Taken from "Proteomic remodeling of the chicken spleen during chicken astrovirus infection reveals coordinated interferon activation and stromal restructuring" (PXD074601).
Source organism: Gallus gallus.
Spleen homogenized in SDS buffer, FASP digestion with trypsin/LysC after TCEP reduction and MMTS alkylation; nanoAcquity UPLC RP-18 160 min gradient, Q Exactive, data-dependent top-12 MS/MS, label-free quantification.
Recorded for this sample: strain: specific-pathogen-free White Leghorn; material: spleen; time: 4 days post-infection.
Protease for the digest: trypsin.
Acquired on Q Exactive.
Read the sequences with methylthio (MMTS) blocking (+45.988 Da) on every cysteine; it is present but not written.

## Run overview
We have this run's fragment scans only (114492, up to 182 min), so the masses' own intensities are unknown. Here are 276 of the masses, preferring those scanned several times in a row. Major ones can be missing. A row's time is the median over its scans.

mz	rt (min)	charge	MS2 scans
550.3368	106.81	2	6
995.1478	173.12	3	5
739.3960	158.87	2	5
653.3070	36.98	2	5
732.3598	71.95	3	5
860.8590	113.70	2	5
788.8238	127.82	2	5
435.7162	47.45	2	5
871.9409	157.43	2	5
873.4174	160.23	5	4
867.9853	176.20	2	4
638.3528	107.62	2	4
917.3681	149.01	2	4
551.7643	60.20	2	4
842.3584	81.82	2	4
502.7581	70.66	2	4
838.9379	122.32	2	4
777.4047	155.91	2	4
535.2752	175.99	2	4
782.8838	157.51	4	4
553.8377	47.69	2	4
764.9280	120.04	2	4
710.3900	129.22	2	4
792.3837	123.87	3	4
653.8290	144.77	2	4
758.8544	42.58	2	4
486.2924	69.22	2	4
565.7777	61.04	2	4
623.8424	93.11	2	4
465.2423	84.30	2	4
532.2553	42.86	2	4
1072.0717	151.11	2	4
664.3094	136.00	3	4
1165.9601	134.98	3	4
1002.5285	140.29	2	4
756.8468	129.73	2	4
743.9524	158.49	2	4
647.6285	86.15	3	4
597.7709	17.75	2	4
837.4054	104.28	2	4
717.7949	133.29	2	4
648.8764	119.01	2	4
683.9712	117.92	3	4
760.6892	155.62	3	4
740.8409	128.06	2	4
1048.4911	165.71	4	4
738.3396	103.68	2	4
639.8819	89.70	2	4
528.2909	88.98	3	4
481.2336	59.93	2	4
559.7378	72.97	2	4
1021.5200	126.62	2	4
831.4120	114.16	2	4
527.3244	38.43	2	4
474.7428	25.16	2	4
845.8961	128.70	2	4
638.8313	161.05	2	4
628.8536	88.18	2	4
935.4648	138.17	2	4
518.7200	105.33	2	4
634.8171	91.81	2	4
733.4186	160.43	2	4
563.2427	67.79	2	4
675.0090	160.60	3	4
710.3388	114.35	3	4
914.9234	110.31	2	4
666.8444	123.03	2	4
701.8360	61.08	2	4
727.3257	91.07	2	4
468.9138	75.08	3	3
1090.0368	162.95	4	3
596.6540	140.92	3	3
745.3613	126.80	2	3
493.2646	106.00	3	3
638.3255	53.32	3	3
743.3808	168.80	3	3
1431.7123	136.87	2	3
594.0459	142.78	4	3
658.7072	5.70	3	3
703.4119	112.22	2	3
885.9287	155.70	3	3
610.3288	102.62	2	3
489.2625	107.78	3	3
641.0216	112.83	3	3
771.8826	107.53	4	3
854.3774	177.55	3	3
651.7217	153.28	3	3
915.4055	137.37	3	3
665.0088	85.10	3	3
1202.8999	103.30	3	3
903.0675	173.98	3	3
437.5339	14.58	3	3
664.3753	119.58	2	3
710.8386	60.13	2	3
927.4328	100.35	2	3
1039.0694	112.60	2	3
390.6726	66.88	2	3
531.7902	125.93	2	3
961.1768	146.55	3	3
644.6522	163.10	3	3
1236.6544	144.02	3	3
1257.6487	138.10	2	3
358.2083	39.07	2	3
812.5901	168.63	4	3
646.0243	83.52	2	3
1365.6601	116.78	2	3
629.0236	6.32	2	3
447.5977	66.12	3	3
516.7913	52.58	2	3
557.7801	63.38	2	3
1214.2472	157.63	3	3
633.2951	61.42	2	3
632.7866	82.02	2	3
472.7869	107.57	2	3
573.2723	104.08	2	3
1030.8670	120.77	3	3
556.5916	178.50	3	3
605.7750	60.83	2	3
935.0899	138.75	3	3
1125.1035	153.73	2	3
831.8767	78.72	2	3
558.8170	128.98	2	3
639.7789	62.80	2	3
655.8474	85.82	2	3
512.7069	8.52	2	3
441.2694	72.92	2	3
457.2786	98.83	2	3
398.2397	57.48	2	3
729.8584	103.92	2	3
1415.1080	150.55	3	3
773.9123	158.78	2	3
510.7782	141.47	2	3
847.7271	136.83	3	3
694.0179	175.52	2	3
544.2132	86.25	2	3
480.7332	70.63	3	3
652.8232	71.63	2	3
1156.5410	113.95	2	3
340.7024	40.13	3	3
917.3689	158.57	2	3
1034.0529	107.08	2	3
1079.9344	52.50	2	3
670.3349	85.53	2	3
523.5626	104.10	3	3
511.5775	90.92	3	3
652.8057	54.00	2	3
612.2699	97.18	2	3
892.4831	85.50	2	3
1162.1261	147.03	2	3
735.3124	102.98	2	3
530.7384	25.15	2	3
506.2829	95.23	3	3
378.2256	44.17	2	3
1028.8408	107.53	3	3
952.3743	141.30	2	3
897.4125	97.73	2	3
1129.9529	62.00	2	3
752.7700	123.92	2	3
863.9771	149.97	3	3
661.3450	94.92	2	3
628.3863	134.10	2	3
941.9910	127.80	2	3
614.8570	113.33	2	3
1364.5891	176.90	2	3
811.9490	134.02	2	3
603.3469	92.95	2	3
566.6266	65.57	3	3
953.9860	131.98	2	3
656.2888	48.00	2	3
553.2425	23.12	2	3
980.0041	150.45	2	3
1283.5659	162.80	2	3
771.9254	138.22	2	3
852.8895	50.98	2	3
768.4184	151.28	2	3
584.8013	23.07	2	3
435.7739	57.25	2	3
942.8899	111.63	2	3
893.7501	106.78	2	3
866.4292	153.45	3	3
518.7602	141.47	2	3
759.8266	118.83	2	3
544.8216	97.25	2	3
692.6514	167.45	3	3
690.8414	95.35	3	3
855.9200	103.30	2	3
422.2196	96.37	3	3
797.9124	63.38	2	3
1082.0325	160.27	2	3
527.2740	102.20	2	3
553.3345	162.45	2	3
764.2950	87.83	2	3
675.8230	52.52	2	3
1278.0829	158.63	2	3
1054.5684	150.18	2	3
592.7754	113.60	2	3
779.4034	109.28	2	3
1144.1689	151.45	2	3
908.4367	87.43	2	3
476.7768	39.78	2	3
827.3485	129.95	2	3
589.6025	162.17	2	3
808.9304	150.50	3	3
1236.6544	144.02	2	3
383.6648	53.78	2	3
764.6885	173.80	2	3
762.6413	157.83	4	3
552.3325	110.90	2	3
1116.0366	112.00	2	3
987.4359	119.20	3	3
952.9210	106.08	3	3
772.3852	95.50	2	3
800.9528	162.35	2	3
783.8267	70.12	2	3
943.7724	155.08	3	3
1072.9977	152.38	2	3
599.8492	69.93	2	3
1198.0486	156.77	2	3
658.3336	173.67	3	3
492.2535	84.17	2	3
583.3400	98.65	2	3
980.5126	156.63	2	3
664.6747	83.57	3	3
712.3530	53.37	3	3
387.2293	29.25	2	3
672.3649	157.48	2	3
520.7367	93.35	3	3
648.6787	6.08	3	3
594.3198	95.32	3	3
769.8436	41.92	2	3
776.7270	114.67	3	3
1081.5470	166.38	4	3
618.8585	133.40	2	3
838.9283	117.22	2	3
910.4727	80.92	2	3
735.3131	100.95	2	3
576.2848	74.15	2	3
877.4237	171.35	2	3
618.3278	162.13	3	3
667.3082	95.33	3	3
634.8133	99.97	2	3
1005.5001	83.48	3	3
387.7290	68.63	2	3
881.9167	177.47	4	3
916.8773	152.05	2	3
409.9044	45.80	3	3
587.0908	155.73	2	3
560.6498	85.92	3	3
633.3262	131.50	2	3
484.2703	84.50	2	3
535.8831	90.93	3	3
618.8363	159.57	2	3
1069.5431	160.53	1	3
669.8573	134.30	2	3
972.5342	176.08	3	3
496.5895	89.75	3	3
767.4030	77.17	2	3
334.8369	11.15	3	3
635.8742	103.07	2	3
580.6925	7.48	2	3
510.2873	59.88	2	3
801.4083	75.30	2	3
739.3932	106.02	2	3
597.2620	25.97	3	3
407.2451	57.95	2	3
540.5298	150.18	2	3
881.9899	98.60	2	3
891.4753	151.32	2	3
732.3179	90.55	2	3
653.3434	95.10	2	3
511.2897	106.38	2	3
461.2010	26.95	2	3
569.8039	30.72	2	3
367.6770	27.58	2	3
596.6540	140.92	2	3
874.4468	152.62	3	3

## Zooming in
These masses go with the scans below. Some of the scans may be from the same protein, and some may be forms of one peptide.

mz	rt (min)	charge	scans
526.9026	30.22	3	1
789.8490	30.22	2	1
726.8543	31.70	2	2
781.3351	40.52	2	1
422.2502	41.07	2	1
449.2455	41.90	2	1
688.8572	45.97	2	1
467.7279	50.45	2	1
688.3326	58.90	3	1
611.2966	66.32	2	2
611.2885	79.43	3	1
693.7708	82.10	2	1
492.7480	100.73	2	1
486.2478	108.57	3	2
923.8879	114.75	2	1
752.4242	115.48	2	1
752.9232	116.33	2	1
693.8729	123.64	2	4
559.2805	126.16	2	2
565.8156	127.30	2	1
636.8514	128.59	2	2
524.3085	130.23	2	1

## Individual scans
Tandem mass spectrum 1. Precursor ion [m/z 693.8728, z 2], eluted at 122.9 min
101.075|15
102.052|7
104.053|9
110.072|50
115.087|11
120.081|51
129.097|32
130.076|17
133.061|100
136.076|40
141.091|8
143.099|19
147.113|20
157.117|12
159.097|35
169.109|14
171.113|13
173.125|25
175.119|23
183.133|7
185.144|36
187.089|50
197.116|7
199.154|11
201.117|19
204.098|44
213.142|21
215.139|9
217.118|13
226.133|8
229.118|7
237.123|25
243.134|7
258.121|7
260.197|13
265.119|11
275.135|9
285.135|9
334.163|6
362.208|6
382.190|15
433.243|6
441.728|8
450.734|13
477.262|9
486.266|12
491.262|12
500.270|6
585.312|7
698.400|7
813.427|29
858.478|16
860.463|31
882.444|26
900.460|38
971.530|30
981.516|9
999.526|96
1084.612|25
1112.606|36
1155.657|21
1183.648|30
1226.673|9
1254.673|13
Peptide call: LREWIDSVLAAN
Confidence in the match: confident, 99%
Peak identities: 133.061 [y1]; 999.526 [b8]; 204.098 [y2]; 900.460 [b7]; 1112.606 [b9]; 1183.648 [b10]; 971.530 [a8]; 813.427 [b6]; 882.444 [b7-H2O]; 1084.612 [a9]; 1155.657 [a10]; 450.734 [b7++]; 1254.673 [b11]; 491.262 [b8-H2O++]; 981.516 [b8-H2O]; 275.135 [y3]; 441.728 [b7-H2O++]; 585.312 [b4]; 698.400 [b5]; 500.270 [b8++]

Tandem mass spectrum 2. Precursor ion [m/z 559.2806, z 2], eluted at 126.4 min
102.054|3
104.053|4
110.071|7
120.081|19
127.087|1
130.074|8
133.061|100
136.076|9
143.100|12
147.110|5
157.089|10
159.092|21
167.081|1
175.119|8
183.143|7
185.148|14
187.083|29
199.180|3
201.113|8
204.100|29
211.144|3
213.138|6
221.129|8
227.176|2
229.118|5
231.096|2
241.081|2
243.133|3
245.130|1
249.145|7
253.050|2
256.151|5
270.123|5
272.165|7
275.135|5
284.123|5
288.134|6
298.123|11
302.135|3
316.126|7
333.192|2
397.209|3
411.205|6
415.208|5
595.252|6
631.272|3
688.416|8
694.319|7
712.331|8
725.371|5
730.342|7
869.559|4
Compared with scan 1, this peptide measures about 269.18 Da lighter. The peaks in common include scan 1's y1, y2 and y3. Shifted by that mass: scan 1's b4 to 316.126 (b2 here), b7 to 631.272 (b5 here), b8 to 730.342 (b6 here).
Peptide call: EWIDSVLAAN
Confidence in the match: confident, 99%
Peak identities: 133.061 [y1]; 204.100 [y2]; 159.092 [imm. W]; 298.123 [b2-H2O]; 712.331 [b6-H2O]; 316.126 [b2]; 730.342 [b6]; 411.205 [b3-H2O]; 288.134 [a2]; 284.123 [internal DSV-H2O]; 229.118 [internal ID]; 275.135 [y3]; 631.272 [b5]; 102.054 [a1]; 302.135 [internal DSV]

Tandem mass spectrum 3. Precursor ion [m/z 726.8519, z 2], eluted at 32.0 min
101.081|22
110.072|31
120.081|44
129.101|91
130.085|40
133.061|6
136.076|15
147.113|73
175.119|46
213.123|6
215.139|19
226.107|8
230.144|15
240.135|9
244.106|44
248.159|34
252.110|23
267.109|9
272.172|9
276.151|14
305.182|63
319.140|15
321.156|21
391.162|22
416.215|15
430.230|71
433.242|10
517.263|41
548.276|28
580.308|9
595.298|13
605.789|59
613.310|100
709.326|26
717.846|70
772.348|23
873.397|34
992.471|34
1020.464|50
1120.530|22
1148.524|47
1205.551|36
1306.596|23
Peptide call: LEDREETFQGTK
Confidence in the match: confident, 99%
Peak identities: 129.101 [y1-H2O]; 147.113 [y1]; 717.846 [p-H2O++]; 305.182 [y3]; 605.789 [y10++]; 1020.464 [b8]; 1148.524 [b9]; 120.081 [imm. F]; 130.085 [y1-NH3]; 1205.551 [b10]; 992.471 [a8]; 873.397 [b7]; 248.159 [y2]; 548.276 [y9++]; 772.348 [b6]; 1306.596 [b11]; 1120.530 [a9]; 215.139 [a2]; 416.215 [y4-NH3]; 433.242 [y4]; 580.308 [y5]

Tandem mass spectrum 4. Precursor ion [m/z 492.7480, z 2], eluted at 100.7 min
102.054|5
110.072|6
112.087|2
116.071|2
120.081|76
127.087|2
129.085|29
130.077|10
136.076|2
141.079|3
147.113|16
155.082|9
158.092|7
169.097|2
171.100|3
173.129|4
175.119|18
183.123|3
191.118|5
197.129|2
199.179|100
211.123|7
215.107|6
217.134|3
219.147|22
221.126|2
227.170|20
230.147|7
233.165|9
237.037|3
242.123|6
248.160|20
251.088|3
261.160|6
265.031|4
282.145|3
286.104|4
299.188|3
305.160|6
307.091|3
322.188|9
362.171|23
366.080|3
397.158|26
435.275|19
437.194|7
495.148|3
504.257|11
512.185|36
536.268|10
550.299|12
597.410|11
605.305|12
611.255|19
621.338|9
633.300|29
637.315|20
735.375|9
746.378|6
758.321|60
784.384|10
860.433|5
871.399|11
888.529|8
Peptide call: IIFVDCTK
Confidence in the match: confident, 99%
Peak identities: 199.179 [a2]; 120.081 [imm. F]; 758.321 [y6]; 512.185 [y4]; 397.158 [y3]; 362.171 [internal FVD]; 248.160 [y2]; 611.255 [y5]; 147.113 [y1]; 871.399 [y7]; 233.165 [internal IF-CO]; 230.147 [y2-H2O]; 261.160 [internal IF]; 265.031 [internal DC]; 237.037 [internal DC-CO]; 366.080 [internal DCT]

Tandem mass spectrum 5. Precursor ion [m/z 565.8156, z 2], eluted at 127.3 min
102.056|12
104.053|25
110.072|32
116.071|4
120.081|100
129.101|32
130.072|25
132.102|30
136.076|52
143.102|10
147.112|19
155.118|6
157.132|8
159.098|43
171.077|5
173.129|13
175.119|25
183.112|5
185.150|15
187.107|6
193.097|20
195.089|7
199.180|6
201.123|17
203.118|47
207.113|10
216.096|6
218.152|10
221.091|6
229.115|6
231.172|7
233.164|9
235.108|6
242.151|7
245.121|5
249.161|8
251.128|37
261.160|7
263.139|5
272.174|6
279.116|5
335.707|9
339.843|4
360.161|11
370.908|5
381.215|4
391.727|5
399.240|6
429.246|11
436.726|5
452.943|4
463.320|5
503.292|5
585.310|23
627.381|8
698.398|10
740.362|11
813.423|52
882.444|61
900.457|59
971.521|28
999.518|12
Compared with scan 1, this peptide measures about 256.11 Da lighter. The peaks in common include that scan's b4, b5, b6, b7 and b8.
Peptide call: LREWIDSVL
Confidence in the match: confident, 99%
Peak identities: 882.444 [b7-H2O]; 900.457 [b7]; 813.423 [b6]; 132.102 [y1]; 585.310 [b4]; 102.056 [imm. E]; 999.518 [b8]; 698.398 [b5]; 231.172 [y2]; 399.240 [b3]

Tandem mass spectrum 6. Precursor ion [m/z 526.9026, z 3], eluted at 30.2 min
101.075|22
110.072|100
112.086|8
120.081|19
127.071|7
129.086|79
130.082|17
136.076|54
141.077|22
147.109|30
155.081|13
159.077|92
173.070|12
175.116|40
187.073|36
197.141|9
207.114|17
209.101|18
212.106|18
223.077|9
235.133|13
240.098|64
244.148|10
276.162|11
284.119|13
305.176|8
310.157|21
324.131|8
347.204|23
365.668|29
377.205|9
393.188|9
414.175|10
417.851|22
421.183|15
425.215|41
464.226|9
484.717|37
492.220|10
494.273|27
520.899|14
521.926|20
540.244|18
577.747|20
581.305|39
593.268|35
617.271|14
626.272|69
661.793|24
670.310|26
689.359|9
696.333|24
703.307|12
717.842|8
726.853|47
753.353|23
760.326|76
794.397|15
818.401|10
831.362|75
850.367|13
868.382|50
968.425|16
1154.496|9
Peptide call: QQAPGEHAGYDYSR
Confidence in the match: confident, 99%
Peak identities: 110.072 [imm. H]; 159.077 [internal GE-CO]; 760.326 [y6]; 831.362 [y7]; 626.272 [y11++]; 240.098 [b2-NH3]; 136.076 [imm. Y]; 425.215 [b4]; 175.116 [y1]; 484.717 [y8++]; 187.073 [internal GE]; 593.268 [b6-H2O]; 365.668 [b7-H2O++]; 661.793 [y12++]; 417.851 [y11+++]; 577.747 [b11++]; 540.244 [y4]; 968.425 [y8]; 421.183 [internal PGEH]; 520.899 [p-H2O+++]; 617.271 [y11-H2O++]; 155.081 [internal PG]; 703.307 [y5]; 492.220 [internal PGEHA]; 1154.496 [b11]; 464.226 [b5-H2O]; 324.131 [internal GEH]; 112.086 [imm. R-NH3]

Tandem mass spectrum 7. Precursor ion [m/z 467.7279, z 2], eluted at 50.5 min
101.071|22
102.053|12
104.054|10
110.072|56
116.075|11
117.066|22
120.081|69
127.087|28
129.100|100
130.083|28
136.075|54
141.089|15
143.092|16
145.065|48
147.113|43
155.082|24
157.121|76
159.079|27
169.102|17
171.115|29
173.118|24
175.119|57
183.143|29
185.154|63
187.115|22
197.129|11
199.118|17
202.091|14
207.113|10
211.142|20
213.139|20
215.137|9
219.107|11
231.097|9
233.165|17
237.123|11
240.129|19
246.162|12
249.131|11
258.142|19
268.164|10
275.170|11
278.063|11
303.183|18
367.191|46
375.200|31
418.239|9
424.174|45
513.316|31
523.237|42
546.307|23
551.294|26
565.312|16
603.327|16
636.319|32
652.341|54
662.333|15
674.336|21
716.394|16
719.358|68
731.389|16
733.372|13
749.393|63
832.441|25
Peptide call: SGGPLVCQK
Confidence in the match: confident, 99%
Peak identities: 367.191 [y6++]; 424.174 [y3]; 147.113 [y1]; 523.237 [y4]; 636.319 [y5]; 117.066 [a2]; 101.071 [imm. Q]; 258.142 [y2-NH3]; 733.372 [y6]; 275.170 [y2]

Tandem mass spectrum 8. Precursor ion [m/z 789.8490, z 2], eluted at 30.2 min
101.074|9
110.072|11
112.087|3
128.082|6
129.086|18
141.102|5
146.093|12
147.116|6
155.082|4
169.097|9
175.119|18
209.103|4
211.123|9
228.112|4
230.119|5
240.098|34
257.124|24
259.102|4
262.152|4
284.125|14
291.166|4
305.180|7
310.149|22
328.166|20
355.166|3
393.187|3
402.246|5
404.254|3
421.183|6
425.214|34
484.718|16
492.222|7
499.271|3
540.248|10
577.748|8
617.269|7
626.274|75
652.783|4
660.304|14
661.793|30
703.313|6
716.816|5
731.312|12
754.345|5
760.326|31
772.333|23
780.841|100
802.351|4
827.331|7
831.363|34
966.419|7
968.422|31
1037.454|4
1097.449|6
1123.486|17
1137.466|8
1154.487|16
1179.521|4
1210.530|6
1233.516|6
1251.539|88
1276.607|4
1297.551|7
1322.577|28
The same neutral mass as scan 6, in a different charge state and at about the same time. Recurring here: that scan's b11++, y1, y6, y7, y8, y8++, y11++ and y12++.
Peptide call: QQAPGEHAGYDYSR
Confidence in the match: confident, 99%
Peak identities: 780.841 [p-H2O++]; 1251.539 [y11]; 626.274 [y11++]; 425.214 [b4]; 831.363 [y7]; 240.098 [b2-NH3]; 760.326 [y6]; 968.422 [y8]; 661.793 [y12++]; 1322.577 [y12]; 257.124 [b2]; 310.149 [b3-H2O]; 328.166 [b3]; 175.119 [y1]; 1154.487 [b11]; 484.718 [y8++]; 284.125 [internal PGE]; 731.312 [b7-NH3]; 110.072 [imm. H]; 169.097 [internal AP]; 1137.466 [b11-NH3]; 577.748 [b11++]; 617.269 [y11-H2O++]; 492.222 [internal PGEHA]; 421.183 [internal PGEH]; 141.102 [internal AP-CO]; 716.816 [y13-H2O++]; 155.082 [internal PG]; 652.783 [y12-H2O++]; 802.351 [b8-NH3]; 209.103 [internal HA]; 262.152 [y2]; 112.087 [imm. R-NH3]

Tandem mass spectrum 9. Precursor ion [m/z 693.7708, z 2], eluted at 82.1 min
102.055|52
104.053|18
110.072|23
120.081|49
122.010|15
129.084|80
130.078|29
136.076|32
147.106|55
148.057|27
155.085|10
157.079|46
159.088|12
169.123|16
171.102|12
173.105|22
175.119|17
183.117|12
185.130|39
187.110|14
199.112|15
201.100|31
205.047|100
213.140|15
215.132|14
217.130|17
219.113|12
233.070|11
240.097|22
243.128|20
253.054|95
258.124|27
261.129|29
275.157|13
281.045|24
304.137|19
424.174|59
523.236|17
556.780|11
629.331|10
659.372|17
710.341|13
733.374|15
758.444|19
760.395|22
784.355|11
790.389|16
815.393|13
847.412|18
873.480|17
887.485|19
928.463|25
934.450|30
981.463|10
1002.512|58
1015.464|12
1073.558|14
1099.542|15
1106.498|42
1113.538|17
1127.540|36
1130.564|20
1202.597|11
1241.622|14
Relative to scan 7, this peptide measures about 452.09 Da heavier. Shared peaks include that scan's y3, y4 and y6.
Peptide call: CMGDSGGPLVCQK
Confidence in the match: confident, 99%
Peak identities: 253.054 [a2]; 424.174 [y3]; 1106.498 [y11]; 934.450 [y9]; 281.045 [b2]; 847.412 [y8]; 104.053 [imm. M]; 523.236 [y4]; 790.389 [y7]; 733.374 [y6]; 122.010 [a1]

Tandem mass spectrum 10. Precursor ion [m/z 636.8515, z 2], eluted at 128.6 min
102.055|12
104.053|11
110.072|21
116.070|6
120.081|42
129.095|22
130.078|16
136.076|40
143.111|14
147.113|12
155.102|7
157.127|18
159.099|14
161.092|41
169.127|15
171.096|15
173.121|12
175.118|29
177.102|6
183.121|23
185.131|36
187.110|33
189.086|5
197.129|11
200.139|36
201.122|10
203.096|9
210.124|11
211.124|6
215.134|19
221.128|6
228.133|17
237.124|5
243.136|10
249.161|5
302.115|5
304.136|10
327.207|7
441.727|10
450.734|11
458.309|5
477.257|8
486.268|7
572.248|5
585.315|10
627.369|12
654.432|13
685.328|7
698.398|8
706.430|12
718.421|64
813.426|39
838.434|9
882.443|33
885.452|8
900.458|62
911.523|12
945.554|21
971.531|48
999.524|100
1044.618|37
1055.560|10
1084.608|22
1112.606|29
Compared with scan 1, the neutral mass is about 114.04 Da lighter. The peaks in common include that scan's b4, b5, b6, b7, b7++, b8 and b9. Shifted by that mass: scan 1's y3 to 161.092 (y2 here).
Peptide call: LREWIDSVLAA
Confidence in the match: confident, 99%
Peak identities: 999.524 [b8]; 900.458 [b7]; 971.531 [a8]; 161.092 [y2]; 813.426 [b6]; 882.443 [b7-H2O]; 1112.606 [b9]; 102.055 [imm. E]; 450.734 [b7++]; 585.315 [b4]; 441.727 [b7-H2O++]; 698.398 [b5]

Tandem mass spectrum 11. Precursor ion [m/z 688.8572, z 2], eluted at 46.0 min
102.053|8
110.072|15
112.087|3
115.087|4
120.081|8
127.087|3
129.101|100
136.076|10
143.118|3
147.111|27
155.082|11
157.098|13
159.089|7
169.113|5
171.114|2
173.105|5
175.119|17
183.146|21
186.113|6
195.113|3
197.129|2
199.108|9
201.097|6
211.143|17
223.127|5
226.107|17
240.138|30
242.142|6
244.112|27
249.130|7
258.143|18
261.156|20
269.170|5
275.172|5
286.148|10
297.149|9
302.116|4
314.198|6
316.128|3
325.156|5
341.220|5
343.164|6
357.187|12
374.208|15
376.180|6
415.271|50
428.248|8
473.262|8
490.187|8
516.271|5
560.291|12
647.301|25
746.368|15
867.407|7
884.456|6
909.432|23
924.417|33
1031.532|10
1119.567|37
Peptide call: KEPLYVGVDDNK
Confidence in the match: confident, 99%
Peak identities: 129.101 [y1-H2O]; 1119.567 [y10]; 240.138 [b2-H2O]; 147.111 [y1]; 647.301 [y6]; 909.432 [y8]; 261.156 [y2]; 258.143 [b2]; 746.368 [y7]; 374.208 [internal PLY]; 560.291 [y10++]; 136.076 [imm. Y]; 376.180 [y3]

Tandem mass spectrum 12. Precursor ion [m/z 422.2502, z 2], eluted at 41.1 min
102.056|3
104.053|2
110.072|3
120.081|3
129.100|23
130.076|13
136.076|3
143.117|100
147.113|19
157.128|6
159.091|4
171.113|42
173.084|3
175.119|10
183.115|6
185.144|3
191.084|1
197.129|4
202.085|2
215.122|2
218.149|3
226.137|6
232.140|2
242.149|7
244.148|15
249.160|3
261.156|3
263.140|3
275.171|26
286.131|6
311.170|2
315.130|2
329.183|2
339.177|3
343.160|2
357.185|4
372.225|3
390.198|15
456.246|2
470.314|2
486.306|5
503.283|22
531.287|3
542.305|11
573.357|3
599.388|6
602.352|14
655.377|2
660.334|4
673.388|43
Peptide call: AVAVLDGAK
Confidence in the match: confident, 99%
Peak identities: 143.117 [a2]; 673.388 [y7]; 171.113 [b2]; 275.171 [y3]; 503.283 [y5]; 147.113 [y1]; 390.198 [y4]; 602.352 [y6]; 242.149 [b3]; 218.149 [y2]; 655.377 [y7-H2O]

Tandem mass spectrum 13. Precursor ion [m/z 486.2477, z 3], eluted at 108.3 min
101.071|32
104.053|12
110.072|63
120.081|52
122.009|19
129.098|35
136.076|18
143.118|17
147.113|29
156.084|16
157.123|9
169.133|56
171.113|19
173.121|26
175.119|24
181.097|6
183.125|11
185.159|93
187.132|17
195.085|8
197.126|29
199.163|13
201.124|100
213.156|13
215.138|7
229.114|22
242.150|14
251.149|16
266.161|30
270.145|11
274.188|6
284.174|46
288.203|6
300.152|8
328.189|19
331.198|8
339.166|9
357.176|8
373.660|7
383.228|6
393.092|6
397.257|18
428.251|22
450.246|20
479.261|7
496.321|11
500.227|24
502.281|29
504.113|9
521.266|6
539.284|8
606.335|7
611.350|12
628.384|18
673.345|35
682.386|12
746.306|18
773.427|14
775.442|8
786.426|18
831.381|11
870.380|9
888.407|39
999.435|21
Peptide call: VIDIQGCADVIHK
Confidence in the match: confident, 99%
Peak identities: 110.072 [imm. H]; 284.174 [y2]; 888.407 [y8]; 101.071 [imm. Q]; 266.161 [y2-H2O]; 147.113 [y1]; 500.227 [y9-NH3++]; 999.435 [y9-NH3]; 328.189 [b3]; 397.257 [y3]; 213.156 [b2]; 611.350 [y5]; 682.386 [y6]; 831.381 [y7]; 496.321 [y4]; 870.380 [y8-H2O]; 357.176 [internal DIQ]; 393.092 [internal GCAD]

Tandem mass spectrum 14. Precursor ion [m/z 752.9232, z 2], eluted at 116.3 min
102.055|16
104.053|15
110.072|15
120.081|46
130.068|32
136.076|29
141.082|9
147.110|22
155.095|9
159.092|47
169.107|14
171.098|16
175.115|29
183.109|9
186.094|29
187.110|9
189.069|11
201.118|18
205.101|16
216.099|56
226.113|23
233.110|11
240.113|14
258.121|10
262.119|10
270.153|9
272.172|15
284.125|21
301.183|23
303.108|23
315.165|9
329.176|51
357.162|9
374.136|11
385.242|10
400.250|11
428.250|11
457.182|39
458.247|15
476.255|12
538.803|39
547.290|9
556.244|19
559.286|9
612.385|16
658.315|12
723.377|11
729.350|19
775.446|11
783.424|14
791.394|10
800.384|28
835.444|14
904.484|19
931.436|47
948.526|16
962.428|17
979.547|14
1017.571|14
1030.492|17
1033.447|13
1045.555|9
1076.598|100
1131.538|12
Peptide call: SGALVPPVSLSTTFK picked at isotope +1
Confidence in the match: leaning, 80%
Peak identities: 1076.598 [y10]; 216.099 [b3]; 120.081 [imm. F]; 538.803 [y10++]; 979.547 [y9]; 783.424 [y7]; 428.250 [b5]

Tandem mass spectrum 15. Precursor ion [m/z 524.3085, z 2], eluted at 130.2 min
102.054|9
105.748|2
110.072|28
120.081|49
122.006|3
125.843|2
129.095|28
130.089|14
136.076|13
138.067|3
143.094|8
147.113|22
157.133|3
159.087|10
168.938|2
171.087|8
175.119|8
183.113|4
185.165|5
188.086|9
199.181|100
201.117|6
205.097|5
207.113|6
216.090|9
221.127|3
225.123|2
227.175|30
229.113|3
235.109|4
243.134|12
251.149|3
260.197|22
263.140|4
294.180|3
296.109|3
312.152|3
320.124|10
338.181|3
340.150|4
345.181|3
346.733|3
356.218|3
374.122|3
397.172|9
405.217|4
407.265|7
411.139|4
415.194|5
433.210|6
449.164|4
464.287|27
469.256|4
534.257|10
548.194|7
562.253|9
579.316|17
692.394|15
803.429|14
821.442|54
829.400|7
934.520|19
Peptide call: LLELDGFLK
Confidence in the match: confident, 99%
Peak identities: 199.181 [a2]; 821.442 [y7]; 120.081 [imm. F]; 227.175 [b2]; 464.287 [y4]; 147.113 [y1]; 260.197 [y2]; 934.520 [y8]; 579.316 [y5]; 692.394 [y6]; 803.429 [y7-H2O]; 243.134 [internal LE]; 320.124 [internal DGF]; 102.054 [imm. E]; 407.265 [y3]; 433.210 [internal LDGF]; 205.097 [internal GF]; 356.218 [b3]; 225.123 [internal LE-H2O]

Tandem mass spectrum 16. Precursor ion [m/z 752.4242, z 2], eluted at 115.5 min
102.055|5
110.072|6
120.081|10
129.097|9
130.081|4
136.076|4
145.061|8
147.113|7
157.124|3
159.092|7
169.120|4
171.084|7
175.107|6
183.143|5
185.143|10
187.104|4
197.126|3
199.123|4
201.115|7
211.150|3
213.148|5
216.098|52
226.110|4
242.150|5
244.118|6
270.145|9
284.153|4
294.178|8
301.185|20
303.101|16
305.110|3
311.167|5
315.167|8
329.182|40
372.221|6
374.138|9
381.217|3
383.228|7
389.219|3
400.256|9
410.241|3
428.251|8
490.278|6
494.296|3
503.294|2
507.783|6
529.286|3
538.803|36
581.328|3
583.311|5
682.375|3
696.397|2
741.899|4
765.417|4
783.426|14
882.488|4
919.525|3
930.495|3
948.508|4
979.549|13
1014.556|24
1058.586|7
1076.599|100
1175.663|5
Peptide call: SGALVPPVSLSTTFK
Confidence in the match: confident, 99%
Peak identities: 1076.599 [y10]; 216.098 [b3]; 329.182 [b4]; 538.803 [y10++]; 783.426 [y7]; 979.549 [y9]; 120.081 [imm. F]; 400.256 [a5]; 428.251 [b5]; 294.178 [y2]; 145.061 [b2]; 147.113 [y1]; 1058.586 [y10-H2O]; 490.278 [y9++]; 583.311 [y5]; 1175.663 [y11]; 242.150 [internal GAL]; 765.417 [y7-H2O]; 882.488 [y8]; 381.217 [internal PPVS]; 581.328 [internal PPVSLS]; 494.296 [internal PPVSL]; 410.241 [b5-H2O]; 696.397 [y6]

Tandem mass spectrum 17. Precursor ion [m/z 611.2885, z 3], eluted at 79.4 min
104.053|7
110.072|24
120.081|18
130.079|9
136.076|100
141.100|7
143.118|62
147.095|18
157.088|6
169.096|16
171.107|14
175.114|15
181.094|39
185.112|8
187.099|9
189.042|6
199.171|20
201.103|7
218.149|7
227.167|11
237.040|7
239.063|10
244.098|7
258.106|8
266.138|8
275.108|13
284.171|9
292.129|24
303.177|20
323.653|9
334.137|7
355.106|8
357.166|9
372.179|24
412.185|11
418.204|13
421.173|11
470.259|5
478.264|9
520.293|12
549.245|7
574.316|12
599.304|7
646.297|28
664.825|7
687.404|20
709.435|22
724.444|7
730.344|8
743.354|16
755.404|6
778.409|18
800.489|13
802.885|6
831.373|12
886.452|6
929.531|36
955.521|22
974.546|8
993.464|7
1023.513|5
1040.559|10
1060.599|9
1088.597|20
Peptide call: GISDMGFTHMTEIQHK
Confidence in the match: fairly confident, 90%
Peak identities: 143.118 [a2]; 110.072 [imm. H]; 120.081 [imm. F]; 831.373 [y14++]; 284.171 [y2]; 730.344 [y12++]; 664.825 [y11++]; 104.053 [imm. M]; 886.452 [y7]; 755.404 [y6]; 1023.513 [y8]
Further peaks fit a co-eluting peptide: YQEIINEIAK, charge 2, m/z 610.83; its peaks: 218.149 [y2]; 292.129 [b2]; 421.173 [b3]; 574.316 [y5]; 687.404 [y6]; 800.489 [y7]; 929.531 [y8]

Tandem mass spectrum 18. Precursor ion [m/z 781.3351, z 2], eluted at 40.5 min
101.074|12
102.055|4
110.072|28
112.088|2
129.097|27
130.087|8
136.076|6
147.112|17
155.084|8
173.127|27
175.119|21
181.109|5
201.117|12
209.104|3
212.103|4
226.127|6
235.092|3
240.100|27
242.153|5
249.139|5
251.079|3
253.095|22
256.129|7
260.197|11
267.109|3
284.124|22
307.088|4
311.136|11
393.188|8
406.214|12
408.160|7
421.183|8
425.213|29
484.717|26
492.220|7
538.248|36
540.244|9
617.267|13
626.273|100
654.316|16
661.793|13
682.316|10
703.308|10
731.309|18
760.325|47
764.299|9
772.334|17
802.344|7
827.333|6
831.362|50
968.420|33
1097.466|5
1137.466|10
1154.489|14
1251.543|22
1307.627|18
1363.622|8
Relative to scan 8, the neutral mass is about 17.03 Da lighter. The peaks in common include scan 8's y1, y6, y7, y8, y8++, y11, y11++ and y12++. Shifted by that mass: scan 8's b2 to 240.100, b3 to 311.136, b11 to 1137.466.
Peptide call: (pyro)-QQAPGEHAGYDYSR
Confidence in the match: confident, 99%
Peak identities: 626.273 [y11++]; 831.362 [y7]; 760.325 [y6]; 968.420 [y8]; 425.213 [y3]; 110.072 [imm. H]; 240.100 [b2]; 484.717 [y8++]; 284.124 [internal PGE]; 1251.543 [y11]; 175.119 [y1]; 731.309 [b7]; 772.334 [p-H2O++]; 1154.489 [y10]; 661.793 [y12++]; 617.267 [y11-H2O++]; 311.136 [b3]; 703.308 [y5]; 1137.466 [b11]; 540.244 [y4]; 421.183 [b9-H2O++]; 492.220 [internal PGEHA]; 802.344 [b8]; 136.076 [imm. Y]; 181.109 [internal HA-CO]; 1097.466 [y9]; 102.055 [imm. E]; 212.103 [a2]; 209.104 [internal HA]; 267.109 [internal EH]; 112.088 [imm. R-NH3]

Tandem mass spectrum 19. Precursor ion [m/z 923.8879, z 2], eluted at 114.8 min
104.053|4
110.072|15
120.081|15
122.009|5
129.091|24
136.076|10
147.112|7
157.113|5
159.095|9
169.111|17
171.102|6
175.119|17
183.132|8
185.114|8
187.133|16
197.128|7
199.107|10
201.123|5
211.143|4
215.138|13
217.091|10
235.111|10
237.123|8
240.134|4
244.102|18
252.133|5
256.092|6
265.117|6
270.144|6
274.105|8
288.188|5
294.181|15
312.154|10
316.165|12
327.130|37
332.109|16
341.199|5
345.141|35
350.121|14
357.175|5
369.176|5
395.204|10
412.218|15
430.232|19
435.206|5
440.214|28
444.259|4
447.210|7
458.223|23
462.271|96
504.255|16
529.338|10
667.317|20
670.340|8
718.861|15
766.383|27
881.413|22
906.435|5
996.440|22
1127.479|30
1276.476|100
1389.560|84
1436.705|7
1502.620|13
Peptide call: AGDTIICMDDVYGGTNR
Confidence in the match: confident, 99%
Peak identities: 1276.476 [y11]; 1389.560 [y12]; 327.130 [b4-H2O]; 345.141 [b4]; 1127.479 [y10]; 440.214 [b5-H2O]; 766.383 [y7]; 458.223 [b5]; 881.413 [y8]; 996.440 [y9]; 667.317 [y6]; 430.232 [a5]; 175.119 [y1]; 504.255 [y5]; 215.138 [internal TI]; 136.076 [imm. Y]; 274.105 [internal GDT]; 197.128 [internal TI-H2O]; 256.092 [internal GDT-H2O]; 104.053 [imm. M]

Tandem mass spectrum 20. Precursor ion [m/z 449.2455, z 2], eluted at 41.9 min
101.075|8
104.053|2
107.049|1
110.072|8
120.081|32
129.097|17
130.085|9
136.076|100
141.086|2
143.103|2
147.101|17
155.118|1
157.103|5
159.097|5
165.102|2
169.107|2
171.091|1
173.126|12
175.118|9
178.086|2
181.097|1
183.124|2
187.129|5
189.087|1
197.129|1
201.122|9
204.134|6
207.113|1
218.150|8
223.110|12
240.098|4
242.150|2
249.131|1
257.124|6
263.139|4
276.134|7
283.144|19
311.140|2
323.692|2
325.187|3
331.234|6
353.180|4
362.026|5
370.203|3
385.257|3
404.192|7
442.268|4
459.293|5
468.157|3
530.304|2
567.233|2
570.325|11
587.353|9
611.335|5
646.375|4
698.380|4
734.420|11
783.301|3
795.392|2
Peptide call: YFQQIAK
Confidence in the match: confident, 99%
Peak identities: 136.076 [imm. Y]; 120.081 [imm. F]; 283.144 [a2]; 734.420 [y6]; 570.325 [y5-NH3]; 201.122 [y2-NH3]; 587.353 [y5]; 130.085 [y1-NH3]; 218.150 [y2]; 404.192 [internal FQQ]; 276.134 [internal FQ]; 257.124 [internal QQ]; 331.234 [y3]; 459.293 [y4]; 442.268 [y4-NH3]; 242.150 [internal QI]; 311.140 [b2]

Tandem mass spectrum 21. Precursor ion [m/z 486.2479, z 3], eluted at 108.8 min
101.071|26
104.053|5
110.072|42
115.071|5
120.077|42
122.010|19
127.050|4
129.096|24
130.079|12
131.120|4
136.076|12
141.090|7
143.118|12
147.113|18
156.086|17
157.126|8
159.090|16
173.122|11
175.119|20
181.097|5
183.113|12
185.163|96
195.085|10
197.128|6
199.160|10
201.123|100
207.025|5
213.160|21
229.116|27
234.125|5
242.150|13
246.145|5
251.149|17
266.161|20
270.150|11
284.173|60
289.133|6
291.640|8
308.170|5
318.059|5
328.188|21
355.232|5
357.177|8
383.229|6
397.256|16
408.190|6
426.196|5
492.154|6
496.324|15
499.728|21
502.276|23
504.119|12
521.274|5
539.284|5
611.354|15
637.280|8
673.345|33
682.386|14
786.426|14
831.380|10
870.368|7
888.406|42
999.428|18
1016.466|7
Same precursor as scan 13. Recurring here: scan 13's y1, y2, y3, y4, y5, y6, y7 and y8.
Peptide call: VIDIQGCADVIHK
Confidence in the match: confident, 99%
Peak identities: 185.163 [a2]; 284.173 [y2]; 110.072 [imm. H]; 888.406 [y8]; 101.071 [imm. Q]; 499.728 [y9-H2O++]; 328.188 [b3]; 213.160 [b2]; 266.161 [y2-H2O]; 999.428 [y9-NH3]; 147.113 [y1]; 397.256 [y3]; 611.354 [y5]; 496.324 [y4]; 682.386 [y6]; 831.380 [y7]; 357.177 [internal DIQ]; 1016.466 [y9]

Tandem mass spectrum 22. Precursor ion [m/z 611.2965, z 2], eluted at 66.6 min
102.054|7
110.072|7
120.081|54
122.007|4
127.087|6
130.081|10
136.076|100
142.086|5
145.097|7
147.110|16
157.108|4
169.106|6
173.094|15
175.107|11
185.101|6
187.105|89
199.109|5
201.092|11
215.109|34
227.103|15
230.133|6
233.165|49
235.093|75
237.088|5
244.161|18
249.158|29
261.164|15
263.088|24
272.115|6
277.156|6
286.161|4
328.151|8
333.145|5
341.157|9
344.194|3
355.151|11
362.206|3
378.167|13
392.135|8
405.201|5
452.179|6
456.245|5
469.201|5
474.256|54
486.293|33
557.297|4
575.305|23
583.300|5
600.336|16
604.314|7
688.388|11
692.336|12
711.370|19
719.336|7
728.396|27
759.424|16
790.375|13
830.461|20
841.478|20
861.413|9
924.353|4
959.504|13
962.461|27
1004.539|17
Peptide call: CLEAAITPETK
Confidence in the match: confident, 99%
Peak identities: 235.093 [a2]; 474.256 [y4]; 263.088 [b2]; 575.305 [y5]; 830.461 [y8]; 759.424 [y7]; 959.504 [y9]; 688.388 [y6]; 328.151 [internal TPE]; 102.054 [imm. E]; 456.245 [y4-H2O]; 122.007 [a1]; 557.297 [y5-H2O]

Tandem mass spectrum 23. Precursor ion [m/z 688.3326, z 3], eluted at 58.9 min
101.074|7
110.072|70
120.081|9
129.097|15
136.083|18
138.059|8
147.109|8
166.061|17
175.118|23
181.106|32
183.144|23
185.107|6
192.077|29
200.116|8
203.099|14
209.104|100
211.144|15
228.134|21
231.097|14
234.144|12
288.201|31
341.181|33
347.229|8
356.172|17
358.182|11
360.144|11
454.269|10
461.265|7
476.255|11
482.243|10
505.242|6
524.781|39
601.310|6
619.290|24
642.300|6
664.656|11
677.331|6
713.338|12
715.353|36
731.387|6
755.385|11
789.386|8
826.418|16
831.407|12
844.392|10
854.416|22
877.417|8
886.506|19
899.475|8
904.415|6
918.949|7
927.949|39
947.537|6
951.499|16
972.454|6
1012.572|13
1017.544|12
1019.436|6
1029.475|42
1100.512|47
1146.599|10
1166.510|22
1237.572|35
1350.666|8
Peptide call: AHFGTQAIHAGQEPEQWR
Confidence in the match: confident, 99%
Peak identities: 209.104 [b2]; 110.072 [imm. H]; 1100.512 [y9]; 1029.475 [y8]; 927.949 [y16++]; 715.353 [y5]; 1237.572 [y10]; 181.106 [a2]; 619.290 [y10++]; 175.118 [y1]; 854.416 [y15++]; 356.172 [b3]; 826.418 [b8]; 713.338 [b7]; 664.656 [y17+++]; 358.182 [y5++]; 844.392 [y6]; 482.243 [b9++]; 120.081 [imm. F]; 1350.666 [y11]; 918.949 [y16-H2O++]; 972.454 [y7]; 642.300 [b6]

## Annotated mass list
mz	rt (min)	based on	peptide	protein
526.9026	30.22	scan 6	QQAPGEHAGYDYSR	CTH
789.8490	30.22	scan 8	QQAPGEHAGYDYSR	CTH
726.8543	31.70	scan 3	LEDREETFQGTK	PSME3
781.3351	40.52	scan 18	(pyro)-QQAPGEHAGYDYSR	CTH
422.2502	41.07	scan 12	AVAVLDGAK	CTH
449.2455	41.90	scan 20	YFQQIAK	CTH
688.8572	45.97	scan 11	KEPLYVGVDDNK	DDX18
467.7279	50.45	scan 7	SGGPLVCQK	chymotrypsin (H9KYN7)
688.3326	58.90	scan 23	AHFGTQAIHAGQEPEQWR	CTH
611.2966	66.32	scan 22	CLEAAITPETK	CTH
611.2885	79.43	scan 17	GISDMGFTHMTEIQHK	DDX18
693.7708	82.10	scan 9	CMGDSGGPLVCQK	chymotrypsin (H9KYN7)
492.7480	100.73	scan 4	IIFVDCTK	CTH
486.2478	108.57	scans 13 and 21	VIDIQGCADVIHK	CTH
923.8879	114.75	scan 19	AGDTIICMDDVYGGTNR	CTH
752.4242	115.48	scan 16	SGALVPPVSLSTTFK	CTH
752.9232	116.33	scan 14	SGALVPPVSLSTTFK picked at isotope +1 (uncertain)	CTH, if the peptide is right
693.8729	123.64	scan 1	LREWIDSVLAAN	chymotrypsin (H9KYN7)
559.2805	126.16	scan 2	EWIDSVLAAN	chymotrypsin (H9KYN7)
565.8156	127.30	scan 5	LREWIDSVL	chymotrypsin (H9KYN7)
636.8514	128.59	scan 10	LREWIDSVLAA	chymotrypsin (H9KYN7)
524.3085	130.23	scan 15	LLELDGFLK	PSME3

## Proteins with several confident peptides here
- Scans 1, 2, 5, 7, 9 and 10: 6 peptides of chymotrypsin (LOC121106428, H9KYN7). These scans cover residues 215-227 and 258-269 of its 269 residues.
- Scans 3 and 15: 2 peptides of Proteasome activator complex subunit 3 (PSME3, Q5F3J5). These scans cover residues 38-46 and 89-100 of its 254 residues.
- Scans 4, 6, 8, 12, 13, 16, 18, 19, 20, 21, 22 and 23: 9 peptides of Cystathionine gamma-lyase (CTH, E1BYF1). These scans cover residues 10-56, 68-76, 97-120, 126-133, 136-146 and 160-172 of its 399 residues. Scan 14 may belong here too.
- Scans 11 and 17: 2 peptides of ATP-dependent RNA helicase (DDX18, A0A8V0ZNU6). These scans cover residues 161-176 and 349-360 of its 648 residues.